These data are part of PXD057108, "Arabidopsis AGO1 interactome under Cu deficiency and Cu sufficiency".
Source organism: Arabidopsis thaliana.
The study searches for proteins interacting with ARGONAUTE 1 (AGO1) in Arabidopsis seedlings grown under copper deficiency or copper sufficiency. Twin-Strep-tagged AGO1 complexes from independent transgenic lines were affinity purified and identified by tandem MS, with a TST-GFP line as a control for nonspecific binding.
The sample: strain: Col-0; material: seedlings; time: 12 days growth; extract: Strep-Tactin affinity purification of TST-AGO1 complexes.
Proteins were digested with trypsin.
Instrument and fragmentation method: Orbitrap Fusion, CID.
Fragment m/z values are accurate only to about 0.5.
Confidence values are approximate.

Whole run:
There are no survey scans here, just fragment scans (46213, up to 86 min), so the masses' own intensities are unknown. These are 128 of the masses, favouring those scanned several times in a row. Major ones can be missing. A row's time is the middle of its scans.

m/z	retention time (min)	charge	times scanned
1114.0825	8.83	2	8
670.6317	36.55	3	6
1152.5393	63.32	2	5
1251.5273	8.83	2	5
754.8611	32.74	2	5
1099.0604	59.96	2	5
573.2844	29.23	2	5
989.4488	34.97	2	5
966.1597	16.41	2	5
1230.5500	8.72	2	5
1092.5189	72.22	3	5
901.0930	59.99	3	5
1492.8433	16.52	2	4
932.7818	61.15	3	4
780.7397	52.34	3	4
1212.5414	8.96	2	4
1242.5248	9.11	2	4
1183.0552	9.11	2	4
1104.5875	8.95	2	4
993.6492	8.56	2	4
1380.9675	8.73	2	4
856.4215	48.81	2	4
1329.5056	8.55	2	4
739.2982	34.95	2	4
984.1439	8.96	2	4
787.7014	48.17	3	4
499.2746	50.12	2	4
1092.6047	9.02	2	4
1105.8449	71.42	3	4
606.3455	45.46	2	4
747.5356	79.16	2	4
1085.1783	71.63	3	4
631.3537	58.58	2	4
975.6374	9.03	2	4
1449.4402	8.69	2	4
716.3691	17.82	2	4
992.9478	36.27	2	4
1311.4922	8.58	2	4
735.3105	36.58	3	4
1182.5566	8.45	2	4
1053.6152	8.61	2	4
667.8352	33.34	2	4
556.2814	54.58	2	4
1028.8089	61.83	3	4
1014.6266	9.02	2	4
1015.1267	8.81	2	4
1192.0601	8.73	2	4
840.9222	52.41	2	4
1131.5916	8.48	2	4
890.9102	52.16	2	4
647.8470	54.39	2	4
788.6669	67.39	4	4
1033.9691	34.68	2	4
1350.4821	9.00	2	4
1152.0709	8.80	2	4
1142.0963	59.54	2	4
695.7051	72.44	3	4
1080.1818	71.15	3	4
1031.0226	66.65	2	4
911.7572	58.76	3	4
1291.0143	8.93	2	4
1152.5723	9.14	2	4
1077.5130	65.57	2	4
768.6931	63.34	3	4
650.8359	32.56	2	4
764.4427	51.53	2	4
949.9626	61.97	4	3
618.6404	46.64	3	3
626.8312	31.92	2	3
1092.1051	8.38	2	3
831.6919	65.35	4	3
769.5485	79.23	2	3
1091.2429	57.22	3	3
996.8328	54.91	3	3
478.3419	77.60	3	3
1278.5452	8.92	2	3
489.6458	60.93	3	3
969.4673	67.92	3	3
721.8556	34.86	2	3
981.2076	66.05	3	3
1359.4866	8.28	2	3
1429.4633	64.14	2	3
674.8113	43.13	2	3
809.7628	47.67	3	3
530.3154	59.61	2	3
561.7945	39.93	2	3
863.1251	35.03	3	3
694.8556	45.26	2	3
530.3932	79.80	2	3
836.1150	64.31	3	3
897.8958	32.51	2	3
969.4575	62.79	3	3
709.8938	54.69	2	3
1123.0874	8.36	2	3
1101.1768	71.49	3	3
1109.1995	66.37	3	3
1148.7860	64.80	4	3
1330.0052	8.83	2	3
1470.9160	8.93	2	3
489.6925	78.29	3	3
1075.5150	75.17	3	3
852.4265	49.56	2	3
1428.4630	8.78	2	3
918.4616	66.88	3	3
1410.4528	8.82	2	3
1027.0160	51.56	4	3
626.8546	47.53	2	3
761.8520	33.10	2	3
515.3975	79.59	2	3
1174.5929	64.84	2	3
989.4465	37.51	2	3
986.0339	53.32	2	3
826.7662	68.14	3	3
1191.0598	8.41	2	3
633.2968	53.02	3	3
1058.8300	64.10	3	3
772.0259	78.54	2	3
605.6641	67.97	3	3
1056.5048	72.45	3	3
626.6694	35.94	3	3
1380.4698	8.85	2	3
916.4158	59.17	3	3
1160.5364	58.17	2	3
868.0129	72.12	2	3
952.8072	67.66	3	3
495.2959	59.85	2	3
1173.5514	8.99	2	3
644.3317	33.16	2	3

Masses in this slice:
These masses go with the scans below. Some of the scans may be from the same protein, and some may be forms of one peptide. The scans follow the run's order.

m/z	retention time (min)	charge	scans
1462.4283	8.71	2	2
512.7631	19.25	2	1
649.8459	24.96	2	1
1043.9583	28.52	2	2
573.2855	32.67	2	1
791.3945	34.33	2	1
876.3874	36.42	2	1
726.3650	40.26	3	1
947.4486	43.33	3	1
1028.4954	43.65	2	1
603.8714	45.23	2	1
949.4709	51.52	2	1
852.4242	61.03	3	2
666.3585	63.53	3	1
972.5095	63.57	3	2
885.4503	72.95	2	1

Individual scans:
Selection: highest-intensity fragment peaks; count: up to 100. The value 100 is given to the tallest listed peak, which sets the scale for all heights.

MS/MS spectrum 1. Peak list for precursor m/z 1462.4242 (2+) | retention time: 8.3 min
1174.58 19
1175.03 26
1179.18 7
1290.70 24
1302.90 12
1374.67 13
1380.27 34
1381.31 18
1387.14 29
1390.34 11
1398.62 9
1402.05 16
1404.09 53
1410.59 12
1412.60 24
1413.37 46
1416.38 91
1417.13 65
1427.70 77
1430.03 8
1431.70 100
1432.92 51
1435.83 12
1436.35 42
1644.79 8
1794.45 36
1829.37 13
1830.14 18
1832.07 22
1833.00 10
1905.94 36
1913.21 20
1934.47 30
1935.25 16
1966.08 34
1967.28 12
Fragment assignments: no assignments
Potential peptides: none found

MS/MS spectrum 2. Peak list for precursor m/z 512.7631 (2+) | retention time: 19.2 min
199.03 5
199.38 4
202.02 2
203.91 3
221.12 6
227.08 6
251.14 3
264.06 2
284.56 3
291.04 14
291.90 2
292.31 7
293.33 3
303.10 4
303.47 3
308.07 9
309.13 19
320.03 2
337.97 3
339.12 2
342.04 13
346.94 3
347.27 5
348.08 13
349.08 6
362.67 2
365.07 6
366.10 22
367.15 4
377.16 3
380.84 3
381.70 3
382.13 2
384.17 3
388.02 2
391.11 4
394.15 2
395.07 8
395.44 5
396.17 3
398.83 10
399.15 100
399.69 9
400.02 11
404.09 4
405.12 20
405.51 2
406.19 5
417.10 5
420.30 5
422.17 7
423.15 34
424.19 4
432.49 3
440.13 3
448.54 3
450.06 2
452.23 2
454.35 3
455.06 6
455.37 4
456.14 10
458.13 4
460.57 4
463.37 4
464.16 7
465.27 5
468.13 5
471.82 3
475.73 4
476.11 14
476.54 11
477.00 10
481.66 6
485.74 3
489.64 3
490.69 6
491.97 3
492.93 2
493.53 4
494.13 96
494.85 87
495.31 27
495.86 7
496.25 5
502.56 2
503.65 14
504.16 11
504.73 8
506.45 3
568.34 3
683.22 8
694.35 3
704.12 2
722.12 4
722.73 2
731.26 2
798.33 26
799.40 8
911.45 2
Fragment assignments: 199.03 (a2+), 227.08 (b2+), 303.10 (y2+), 342.04 (b3+), 423.15 (y3-NH3+), 424.19 (y3-NH3+ isotope), 440.13 (y3+), 456.14 (y7++), 503.65 (p-H2O++), 683.22 (y5+), 798.33 (y6+), 799.40 (y6+ isotope), 911.45 (y7+)
Potential peptides:
1. IIDDQHQR, probability 0.90
From: Nuclear pore complex protein NUP88 (NUP88, Q9FFK6)

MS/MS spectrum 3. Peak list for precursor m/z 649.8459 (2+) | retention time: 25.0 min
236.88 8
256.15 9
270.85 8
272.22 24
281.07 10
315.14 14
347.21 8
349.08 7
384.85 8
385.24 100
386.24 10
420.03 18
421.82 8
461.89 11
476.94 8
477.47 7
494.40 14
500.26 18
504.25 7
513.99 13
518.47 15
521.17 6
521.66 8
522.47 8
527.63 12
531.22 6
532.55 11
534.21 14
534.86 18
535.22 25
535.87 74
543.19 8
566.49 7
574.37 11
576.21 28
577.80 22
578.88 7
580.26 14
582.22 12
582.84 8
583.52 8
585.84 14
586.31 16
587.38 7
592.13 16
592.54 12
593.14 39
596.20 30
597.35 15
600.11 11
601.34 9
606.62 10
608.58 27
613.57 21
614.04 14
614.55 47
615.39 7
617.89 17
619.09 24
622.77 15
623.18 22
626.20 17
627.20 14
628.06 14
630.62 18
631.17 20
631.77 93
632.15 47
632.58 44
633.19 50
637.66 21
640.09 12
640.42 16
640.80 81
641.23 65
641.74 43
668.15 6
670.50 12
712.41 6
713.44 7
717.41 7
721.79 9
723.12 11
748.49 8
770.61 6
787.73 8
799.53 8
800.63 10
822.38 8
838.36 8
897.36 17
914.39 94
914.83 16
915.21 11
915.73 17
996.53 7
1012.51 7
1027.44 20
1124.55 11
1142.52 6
Fragment assignments: 272.22 (y2+ or b2+), 315.14 (y5++), 385.24 (y3+), 500.26 (y4+), 640.80 (p-H2O++), 670.50 (b6+), 799.53 (b7+), 838.36 (y7-H2O+), 897.36 (b8-NH3+), 914.39 (b8+), 1027.44 (y9+ or b9+), 1124.55 (b10+), 1142.52 (y10+)
Potential peptides:
1. RDNGVKEDIPR, probability 0.99
From: Proline--tRNA ligase, cytoplasmic (At3g62120, Q9M1R2)

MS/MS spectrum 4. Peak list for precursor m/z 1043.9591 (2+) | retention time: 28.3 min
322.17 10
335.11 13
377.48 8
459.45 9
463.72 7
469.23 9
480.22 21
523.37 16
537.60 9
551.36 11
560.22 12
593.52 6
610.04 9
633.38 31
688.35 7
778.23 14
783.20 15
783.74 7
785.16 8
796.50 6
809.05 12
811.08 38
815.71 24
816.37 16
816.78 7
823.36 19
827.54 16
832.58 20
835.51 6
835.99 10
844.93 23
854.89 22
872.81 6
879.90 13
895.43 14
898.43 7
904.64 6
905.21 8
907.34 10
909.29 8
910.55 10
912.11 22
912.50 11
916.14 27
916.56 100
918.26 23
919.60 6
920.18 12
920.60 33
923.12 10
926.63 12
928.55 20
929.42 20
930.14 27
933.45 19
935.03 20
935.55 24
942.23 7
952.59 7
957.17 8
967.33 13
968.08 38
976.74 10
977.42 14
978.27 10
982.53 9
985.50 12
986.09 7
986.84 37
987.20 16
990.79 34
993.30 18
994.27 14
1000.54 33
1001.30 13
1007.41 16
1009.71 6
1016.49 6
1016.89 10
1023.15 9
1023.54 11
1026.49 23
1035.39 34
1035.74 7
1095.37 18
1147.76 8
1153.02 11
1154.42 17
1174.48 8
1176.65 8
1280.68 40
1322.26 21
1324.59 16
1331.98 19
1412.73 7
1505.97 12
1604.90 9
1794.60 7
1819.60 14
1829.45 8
Fragment assignments: 688.35 (y6-H2O+), 823.36 (b8+), 898.43 (y8-H2O+), 916.56 (y8+), 952.59 (b9-H2O+), 1035.39 (p-H2O++), 1154.42 (b11-NH3+)
Potential peptides:
1. MASSSEETFSNPIDQMANK, probability 0.20
2. MASSSEETFSNPLDQMANK, probability 0.20
From: Ubiquitin-like protease family profile domain-containing protein (AXX17_At4g05050, A0A178UZM3), if the peptide is right

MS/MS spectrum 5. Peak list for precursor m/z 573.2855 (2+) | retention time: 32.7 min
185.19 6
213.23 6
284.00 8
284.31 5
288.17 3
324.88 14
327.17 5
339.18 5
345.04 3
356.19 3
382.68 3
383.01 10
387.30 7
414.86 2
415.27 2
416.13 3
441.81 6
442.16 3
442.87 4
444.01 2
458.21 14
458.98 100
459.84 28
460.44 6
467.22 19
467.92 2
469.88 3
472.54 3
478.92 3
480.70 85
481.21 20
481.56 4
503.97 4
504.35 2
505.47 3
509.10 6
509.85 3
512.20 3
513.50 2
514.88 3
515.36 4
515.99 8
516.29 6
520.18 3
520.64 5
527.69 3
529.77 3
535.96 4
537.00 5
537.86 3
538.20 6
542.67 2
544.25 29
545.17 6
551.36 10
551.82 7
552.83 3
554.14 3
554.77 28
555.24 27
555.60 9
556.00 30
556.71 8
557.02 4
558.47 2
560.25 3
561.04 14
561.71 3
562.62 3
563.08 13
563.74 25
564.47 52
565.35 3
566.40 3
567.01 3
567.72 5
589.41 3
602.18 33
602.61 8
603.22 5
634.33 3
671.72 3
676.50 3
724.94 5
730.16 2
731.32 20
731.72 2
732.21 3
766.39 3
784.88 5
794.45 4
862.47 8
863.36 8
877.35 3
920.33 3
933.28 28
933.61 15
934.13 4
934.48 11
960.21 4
Fragment assignments: 185.19 (a2+), 213.23 (b2+), 284.00 (b3+), 387.30 (a4+), 415.27 (b4+), 467.22 (y8++), 544.25 (b5+), 545.17 (b5+ isotope), 564.47 (p-H2O++), 602.18 (y5+), 731.32 (y6+), 933.28 (y8+)
Potential peptides:
1. VIAMEPSNER, probability 0.98
From: Peroxisomal ATPase PEX6 (PEX6, Q8RY16)

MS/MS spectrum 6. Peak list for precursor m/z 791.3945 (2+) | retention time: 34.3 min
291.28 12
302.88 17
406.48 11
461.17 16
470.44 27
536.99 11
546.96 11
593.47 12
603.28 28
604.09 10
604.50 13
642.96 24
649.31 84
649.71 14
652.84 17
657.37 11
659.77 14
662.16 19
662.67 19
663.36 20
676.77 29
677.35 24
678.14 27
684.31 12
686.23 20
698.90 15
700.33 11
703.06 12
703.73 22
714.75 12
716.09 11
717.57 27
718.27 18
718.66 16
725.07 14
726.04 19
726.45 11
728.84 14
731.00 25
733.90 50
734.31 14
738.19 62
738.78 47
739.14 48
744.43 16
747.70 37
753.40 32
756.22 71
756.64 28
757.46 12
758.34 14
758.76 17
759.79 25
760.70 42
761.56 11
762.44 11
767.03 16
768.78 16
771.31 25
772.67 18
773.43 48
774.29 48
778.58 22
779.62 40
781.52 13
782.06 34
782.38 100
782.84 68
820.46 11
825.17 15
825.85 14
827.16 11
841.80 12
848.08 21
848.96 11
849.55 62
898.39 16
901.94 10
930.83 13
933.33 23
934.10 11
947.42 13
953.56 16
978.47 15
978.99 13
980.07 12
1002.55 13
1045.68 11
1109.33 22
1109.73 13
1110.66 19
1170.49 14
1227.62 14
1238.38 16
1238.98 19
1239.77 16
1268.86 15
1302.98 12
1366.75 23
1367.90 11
Fragment assignments: 291.28 (y3+), 461.17 (y5+), 649.31 (y7+), 747.70 (y14++), 762.44 (y8+), 782.38 (p-H2O++), 820.46 (b7+), 849.55 (y9+), 933.33 (b8+), 978.47 (y10+), 1002.55 (b9-H2O+), 1109.73 (y11+), 1366.75 (y13+), 1367.90 (y13+ isotope)
Potential peptides:
1. SKQEMESISTGLGSK, probability 0.99
From: Zinc finger CCCH domain-containing protein 52 (At5g06770, Q9FG30)

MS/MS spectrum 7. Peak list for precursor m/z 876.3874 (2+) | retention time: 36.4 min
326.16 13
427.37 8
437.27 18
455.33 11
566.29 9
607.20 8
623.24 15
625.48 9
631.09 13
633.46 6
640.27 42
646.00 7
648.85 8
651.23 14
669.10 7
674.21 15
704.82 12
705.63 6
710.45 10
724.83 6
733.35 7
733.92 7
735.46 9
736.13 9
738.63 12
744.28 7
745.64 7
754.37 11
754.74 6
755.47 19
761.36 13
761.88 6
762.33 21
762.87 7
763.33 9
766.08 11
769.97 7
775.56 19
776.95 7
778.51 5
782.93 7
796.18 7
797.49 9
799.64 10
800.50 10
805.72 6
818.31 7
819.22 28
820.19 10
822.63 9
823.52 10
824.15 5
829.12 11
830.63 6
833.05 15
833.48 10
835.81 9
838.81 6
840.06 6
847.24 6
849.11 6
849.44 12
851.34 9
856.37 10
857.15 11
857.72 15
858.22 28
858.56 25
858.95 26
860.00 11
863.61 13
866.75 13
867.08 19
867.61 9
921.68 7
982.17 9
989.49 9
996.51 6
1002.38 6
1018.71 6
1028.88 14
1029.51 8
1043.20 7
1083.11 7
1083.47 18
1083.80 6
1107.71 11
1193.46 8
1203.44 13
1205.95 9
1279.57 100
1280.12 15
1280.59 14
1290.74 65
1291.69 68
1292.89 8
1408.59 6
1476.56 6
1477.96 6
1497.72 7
Fragment assignments: 326.16 (b3-H2O+), 455.33 (b4-H2O+), 623.24 (y5+), 640.27 (y12++), 651.23 (b6-H2O+), 704.82 (y13++), 710.45 (y6+), 755.47 (y14++), 996.51 (y9+), 1083.47 (y10+), 1279.57 (y12+), 1408.59 (y13+), 1476.56 (b14+)
Potential peptides:
1. ELTEPVSNGDSSMEEK, probability 0.95
From: Peroxisomal ATPase PEX6 (PEX6, Q8RY16)

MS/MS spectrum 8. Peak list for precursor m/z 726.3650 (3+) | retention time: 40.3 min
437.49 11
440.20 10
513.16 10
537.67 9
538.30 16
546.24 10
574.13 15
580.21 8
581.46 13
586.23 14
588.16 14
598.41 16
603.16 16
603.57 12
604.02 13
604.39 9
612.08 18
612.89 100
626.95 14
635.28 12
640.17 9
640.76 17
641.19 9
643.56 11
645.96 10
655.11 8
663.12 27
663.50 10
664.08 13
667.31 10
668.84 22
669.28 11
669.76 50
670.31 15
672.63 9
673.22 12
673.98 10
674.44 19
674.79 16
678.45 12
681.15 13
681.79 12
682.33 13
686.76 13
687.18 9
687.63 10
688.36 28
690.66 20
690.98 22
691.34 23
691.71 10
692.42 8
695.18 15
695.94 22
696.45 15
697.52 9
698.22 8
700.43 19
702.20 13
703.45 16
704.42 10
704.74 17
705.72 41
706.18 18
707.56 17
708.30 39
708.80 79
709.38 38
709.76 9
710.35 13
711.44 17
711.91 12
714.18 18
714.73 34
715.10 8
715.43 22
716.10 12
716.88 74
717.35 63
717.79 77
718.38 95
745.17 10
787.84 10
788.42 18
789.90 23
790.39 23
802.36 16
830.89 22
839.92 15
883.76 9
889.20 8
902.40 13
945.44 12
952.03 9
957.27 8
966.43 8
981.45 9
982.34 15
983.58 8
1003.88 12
Fragment assignments: 546.24 (y5+), 674.44 (y7+), 700.43 (b7+), 789.90 (y17++), 802.36 (y8+)
Potential peptides:
1. AVIESVTGSSATSNAQAGGNSIR, probability 0.90
From: mRNA export factor GLE1 (GLE1, Q0WPZ7)

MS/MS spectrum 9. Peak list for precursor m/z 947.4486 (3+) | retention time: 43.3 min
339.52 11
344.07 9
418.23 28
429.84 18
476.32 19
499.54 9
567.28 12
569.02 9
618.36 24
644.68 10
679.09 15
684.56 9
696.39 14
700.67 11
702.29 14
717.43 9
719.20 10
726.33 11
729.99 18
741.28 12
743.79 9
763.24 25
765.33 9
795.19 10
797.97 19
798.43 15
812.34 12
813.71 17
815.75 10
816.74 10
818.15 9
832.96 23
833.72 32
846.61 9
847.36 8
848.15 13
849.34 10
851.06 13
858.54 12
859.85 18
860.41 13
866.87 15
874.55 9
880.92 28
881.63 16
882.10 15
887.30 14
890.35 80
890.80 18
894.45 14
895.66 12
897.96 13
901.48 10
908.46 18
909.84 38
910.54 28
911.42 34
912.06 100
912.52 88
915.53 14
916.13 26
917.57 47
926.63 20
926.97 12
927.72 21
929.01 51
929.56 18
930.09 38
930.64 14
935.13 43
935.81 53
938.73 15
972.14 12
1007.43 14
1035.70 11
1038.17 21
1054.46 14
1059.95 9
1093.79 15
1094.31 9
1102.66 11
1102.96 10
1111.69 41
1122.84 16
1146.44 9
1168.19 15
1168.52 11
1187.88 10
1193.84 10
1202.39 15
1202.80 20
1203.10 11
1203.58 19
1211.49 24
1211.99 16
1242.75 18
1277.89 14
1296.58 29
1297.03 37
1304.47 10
Fragment assignments: 418.23 (y4+), 618.36 (y6+), 684.56 (y13++), 765.33 (y7+), 1007.43 (y9+ or y19++), 1038.17 (b20++), 1111.69 (b21++), 1242.75 (b12+), 1296.58 (y12+)
Potential peptides:
1. SPPIKESSESSLTEASSDQNFTVGEGR at M+1, probability 0.85
From: tRNA(adenine(34)) deaminase, chloroplastic (TADA, Q9S7I0)

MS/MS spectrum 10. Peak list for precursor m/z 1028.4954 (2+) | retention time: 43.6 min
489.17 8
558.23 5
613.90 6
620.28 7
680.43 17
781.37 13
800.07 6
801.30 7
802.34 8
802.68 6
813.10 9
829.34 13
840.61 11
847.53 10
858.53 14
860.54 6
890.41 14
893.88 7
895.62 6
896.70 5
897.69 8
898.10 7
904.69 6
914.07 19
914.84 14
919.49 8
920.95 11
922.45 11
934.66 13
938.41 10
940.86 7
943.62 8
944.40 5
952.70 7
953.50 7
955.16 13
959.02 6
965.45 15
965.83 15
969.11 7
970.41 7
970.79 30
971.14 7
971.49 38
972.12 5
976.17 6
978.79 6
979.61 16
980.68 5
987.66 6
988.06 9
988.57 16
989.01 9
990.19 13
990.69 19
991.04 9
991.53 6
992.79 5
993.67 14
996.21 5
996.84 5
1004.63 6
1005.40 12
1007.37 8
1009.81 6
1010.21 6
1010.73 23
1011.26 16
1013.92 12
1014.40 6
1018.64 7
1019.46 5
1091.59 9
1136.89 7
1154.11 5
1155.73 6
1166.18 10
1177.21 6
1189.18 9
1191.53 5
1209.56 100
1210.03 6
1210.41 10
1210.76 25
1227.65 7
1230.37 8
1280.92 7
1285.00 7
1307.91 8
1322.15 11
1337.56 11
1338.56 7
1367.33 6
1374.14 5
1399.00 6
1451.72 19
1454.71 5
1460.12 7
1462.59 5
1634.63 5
Fragment assignments: 680.43 (y5+), 781.37 (y6+), 847.53 (b8+), 858.53 (y15++), 922.45 (y16++), 965.45 (y8+), 1091.59 (b10+), 1191.53 (y10-H2O+), 1209.56 (y10+), 1337.56 (y12+), 1338.56 (y12+ isotope), 1451.72 (y13+)
Potential peptides:
1. VLQTYNGAPM[+15.9949]PSTEQTFR, probability 0.99
From: Polyadenylate-binding protein RBP45A (RBP45A, Q9FPJ8)

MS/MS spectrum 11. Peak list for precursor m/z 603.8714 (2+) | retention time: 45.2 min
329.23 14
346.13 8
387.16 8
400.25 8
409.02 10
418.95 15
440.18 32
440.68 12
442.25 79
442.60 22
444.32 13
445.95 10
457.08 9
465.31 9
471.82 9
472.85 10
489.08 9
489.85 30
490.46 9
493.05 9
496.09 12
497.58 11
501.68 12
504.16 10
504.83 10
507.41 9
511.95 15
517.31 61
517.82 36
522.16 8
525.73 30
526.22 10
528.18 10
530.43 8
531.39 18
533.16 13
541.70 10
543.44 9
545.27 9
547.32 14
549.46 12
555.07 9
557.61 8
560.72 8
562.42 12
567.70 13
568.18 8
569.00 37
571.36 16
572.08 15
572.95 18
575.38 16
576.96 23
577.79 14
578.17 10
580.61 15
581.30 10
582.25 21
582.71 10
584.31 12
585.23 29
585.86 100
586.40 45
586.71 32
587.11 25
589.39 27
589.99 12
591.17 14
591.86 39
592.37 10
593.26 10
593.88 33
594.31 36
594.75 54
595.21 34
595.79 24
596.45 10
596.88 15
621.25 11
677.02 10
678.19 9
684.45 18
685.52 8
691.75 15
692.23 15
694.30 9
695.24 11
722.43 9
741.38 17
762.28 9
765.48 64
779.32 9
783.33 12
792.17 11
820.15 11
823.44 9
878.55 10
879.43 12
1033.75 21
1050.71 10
Fragment assignments: 329.23 (y3+), 442.25 (y4+), 525.73 (y9++), 571.36 (y5+), 594.75 (p-H2O++), 684.45 (y6+), 685.52 (y6+ isotope), 765.48 (b7+), 878.55 (b8+), 1050.71 (y9+)
Potential peptides:
1. GVPLRIEIGPR, probability 0.99
From: Proline--tRNA ligase, cytoplasmic (At3g62120, Q9M1R2)

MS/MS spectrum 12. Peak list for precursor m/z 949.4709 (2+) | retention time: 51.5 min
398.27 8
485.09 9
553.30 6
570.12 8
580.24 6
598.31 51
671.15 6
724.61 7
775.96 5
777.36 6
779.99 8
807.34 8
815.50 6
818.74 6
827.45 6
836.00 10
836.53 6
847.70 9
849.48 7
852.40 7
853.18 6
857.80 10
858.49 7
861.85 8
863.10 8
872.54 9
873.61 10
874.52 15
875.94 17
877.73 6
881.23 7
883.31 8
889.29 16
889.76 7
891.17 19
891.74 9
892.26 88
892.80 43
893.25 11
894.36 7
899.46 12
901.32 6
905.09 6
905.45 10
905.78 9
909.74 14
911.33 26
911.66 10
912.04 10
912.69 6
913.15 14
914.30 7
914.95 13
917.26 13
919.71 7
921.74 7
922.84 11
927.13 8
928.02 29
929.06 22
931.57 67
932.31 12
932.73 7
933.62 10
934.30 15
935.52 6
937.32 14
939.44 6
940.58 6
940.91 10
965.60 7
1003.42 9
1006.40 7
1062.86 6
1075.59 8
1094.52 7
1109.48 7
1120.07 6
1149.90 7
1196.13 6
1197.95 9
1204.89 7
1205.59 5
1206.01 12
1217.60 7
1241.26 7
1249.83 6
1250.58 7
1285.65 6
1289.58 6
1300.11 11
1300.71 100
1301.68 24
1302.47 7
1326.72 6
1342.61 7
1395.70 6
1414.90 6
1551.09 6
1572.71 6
Fragment assignments: 485.09 (b4+), 580.24 (b5-H2O+), 598.31 (b5+), 775.96 (y14++), 849.48 (y15++), 940.58 (p-H2O++), 1003.42 (y9+), 1300.71 (y12+), 1301.68 (y12+ isotope), 1395.70 (y13-H2O+)
Potential peptides:
1. AEFHLPSITAEEATPER, probability 0.90
From: AP-1 complex subunit mu-2 (AP1M2, O22715)

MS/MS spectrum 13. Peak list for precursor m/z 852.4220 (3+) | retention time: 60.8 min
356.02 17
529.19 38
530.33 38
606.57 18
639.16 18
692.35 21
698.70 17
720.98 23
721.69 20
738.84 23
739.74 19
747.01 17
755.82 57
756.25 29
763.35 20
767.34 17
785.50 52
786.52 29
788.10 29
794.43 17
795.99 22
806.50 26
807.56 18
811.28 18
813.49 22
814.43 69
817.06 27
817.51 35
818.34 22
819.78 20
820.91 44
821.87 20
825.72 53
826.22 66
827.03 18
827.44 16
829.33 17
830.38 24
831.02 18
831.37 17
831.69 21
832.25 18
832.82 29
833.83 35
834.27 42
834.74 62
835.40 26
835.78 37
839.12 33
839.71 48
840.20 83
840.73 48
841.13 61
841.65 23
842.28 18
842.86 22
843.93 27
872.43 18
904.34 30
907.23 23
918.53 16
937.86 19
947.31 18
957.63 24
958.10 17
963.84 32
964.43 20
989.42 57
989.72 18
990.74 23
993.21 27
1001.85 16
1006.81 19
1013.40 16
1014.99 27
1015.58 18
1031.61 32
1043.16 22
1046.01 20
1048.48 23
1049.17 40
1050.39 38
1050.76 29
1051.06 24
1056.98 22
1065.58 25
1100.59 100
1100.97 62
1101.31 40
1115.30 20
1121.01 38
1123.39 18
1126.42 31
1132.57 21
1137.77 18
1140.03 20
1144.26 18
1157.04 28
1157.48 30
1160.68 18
Fragment assignments: 785.50 (y7+), 786.52 (y7+ isotope), 820.91 (y14++), 957.63 (y17++), 1031.61 (y9+), 1100.59 (y20++), 1126.42 (b21++), 1157.48 (y21++), 1160.68 (y10+)
Potential peptides:
1. NKLTGQSEGYGFIEFVSHSVAER, probability 0.99
From: Polyadenylate-binding protein RBP45A (RBP45A, Q9FPJ8)

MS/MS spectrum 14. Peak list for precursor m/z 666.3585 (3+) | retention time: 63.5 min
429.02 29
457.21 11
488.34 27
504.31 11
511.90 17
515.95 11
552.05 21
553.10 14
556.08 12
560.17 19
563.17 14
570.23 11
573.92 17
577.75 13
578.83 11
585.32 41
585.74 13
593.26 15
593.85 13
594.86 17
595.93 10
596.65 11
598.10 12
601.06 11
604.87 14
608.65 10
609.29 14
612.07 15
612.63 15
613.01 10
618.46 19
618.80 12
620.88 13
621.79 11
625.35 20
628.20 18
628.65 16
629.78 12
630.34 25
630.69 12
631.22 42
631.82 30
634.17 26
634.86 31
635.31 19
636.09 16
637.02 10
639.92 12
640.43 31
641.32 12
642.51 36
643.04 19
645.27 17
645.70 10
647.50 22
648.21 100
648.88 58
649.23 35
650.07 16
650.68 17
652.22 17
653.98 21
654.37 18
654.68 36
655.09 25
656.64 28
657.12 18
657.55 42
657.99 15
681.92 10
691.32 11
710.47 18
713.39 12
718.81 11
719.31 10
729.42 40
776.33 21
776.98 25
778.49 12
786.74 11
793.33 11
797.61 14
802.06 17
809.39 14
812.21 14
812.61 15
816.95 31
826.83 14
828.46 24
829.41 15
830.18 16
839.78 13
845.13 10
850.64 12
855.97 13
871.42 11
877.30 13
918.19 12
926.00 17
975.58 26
Fragment assignments: 488.34 (y4+), 511.90 (b8++), 585.32 (b9++), 634.86 (b10++), 642.51 (y6+), 729.42 (y7+), 828.46 (y8+ or y14++), 926.00 (b16++), 975.58 (y9+)
Potential peptides:
1. VKNC[+57.0215]YFPLFVSPGVLEK, probability 0.90
From: Proline--tRNA ligase, cytoplasmic (At3g62120, Q9M1R2)

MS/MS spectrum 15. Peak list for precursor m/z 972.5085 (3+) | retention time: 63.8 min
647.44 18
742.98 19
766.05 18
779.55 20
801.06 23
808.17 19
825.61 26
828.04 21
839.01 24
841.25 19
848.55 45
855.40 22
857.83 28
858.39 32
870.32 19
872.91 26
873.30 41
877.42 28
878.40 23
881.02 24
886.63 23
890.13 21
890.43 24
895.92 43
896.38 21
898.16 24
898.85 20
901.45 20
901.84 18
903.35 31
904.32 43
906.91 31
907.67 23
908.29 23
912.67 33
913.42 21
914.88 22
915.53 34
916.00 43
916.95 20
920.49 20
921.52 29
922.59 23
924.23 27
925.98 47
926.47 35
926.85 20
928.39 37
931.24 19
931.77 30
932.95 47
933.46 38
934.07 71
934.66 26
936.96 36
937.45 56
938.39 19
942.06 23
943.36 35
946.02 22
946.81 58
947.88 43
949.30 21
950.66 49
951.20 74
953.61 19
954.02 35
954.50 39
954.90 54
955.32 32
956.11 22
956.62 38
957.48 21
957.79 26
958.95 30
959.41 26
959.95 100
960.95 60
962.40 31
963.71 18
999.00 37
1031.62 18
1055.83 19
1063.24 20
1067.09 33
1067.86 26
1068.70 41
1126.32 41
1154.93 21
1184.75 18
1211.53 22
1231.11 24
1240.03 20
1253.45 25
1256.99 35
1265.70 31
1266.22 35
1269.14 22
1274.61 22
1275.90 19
Fragment assignments: no assignments
Potential peptides: unidentified

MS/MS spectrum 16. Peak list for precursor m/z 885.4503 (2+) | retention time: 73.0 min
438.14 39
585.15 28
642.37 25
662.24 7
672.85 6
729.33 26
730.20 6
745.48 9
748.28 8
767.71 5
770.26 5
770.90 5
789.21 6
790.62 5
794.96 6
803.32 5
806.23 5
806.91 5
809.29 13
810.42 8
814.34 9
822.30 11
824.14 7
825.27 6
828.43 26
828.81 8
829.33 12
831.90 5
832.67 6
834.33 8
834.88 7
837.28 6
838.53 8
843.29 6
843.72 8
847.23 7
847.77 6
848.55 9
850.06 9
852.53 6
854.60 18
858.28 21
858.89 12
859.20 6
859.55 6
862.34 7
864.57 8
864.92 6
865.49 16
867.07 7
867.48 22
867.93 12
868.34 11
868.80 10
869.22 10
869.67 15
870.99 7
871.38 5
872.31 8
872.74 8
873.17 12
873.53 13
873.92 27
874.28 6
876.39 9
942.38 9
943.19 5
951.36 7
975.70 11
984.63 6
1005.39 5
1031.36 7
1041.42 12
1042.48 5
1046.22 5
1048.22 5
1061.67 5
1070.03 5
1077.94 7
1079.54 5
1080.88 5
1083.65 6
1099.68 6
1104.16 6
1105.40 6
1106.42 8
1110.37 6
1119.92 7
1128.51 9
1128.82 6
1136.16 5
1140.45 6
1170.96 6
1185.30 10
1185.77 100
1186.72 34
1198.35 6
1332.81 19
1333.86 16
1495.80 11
Relative to scan 14, the neutral mass is about 227.17 Da lighter. The peaks in common include that scan's y6+, y7+ and y9+.
Fragment assignments: 438.14 (b3+), 585.15 (b4+), 642.37 (y6+), 729.33 (y7+), 730.20 (y7+ isotope), 828.43 (y8+), 876.39 (p-H2O++), 942.38 (b7+), 943.19 (b7+ isotope), 975.70 (y9+), 1041.42 (b8+), 1042.48 (b8+ isotope), 1128.51 (b9+), 1185.77 (y11+), 1186.72 (y11+ isotope), 1332.81 (y12+), 1333.86 (y12+ isotope), 1495.80 (y13+)
Potential peptides:
1. NC[+57.0215]YFPLFVSPGVLEK, probability 0.99
From: Proline--tRNA ligase, cytoplasmic (At3g62120, Q9M1R2)

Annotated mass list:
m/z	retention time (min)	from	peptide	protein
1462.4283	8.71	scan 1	unknown	-
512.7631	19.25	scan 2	IIDDQHQR	NUP88
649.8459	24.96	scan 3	RDNGVKEDIPR	At3g62120
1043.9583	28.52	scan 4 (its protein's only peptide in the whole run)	MASSSEETFSNPIDQMANK (only a guess)	Ubiquitin-like protease family profile domain-containing protein (A0A178UZM3), if the peptide is right (rests on one peptide)
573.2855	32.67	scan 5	VIAMEPSNER	PEX6
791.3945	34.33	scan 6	SKQEMESISTGLGSK	At5g06770
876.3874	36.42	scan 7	ELTEPVSNGDSSMEEK	PEX6
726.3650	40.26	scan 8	AVIESVTGSSATSNAQAGGNSIR	GLE1
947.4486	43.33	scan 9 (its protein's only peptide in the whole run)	SPPIKESSESSLTEASSDQNFTVGEGR at M+1	TADA (rests on one peptide)
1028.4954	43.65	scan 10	VLQTYNGAPM[+15.9949]PSTEQTFR	RBP45A
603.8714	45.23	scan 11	GVPLRIEIGPR	At3g62120
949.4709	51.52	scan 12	AEFHLPSITAEEATPER	AP1M2
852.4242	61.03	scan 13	NKLTGQSEGYGFIEFVSHSVAER	RBP45A
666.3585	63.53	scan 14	VKNC[+57.0215]YFPLFVSPGVLEK	At3g62120
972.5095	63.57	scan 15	unknown	-
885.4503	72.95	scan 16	NC[+57.0215]YFPLFVSPGVLEK	At3g62120

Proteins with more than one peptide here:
- Scans 3, 11, 14 and 16: 4 peptides of Proline--tRNA ligase, cytoplasmic (At3g62120, Q9M1R2). These scans cover residues 106-122, 389-399 and 411-421 of its 530 residues.
- Scans 5 and 7: 2 peptides of Peroxisomal ATPase PEX6 (PEX6, Q8RY16). These scans cover residues 306-315 and 474-489 of its 941 residues.
- Scans 10 and 13: 2 peptides of Polyadenylate-binding protein RBP45A (RBP45A, Q9FPJ8). These scans cover residues 94-134 of its 387 residues.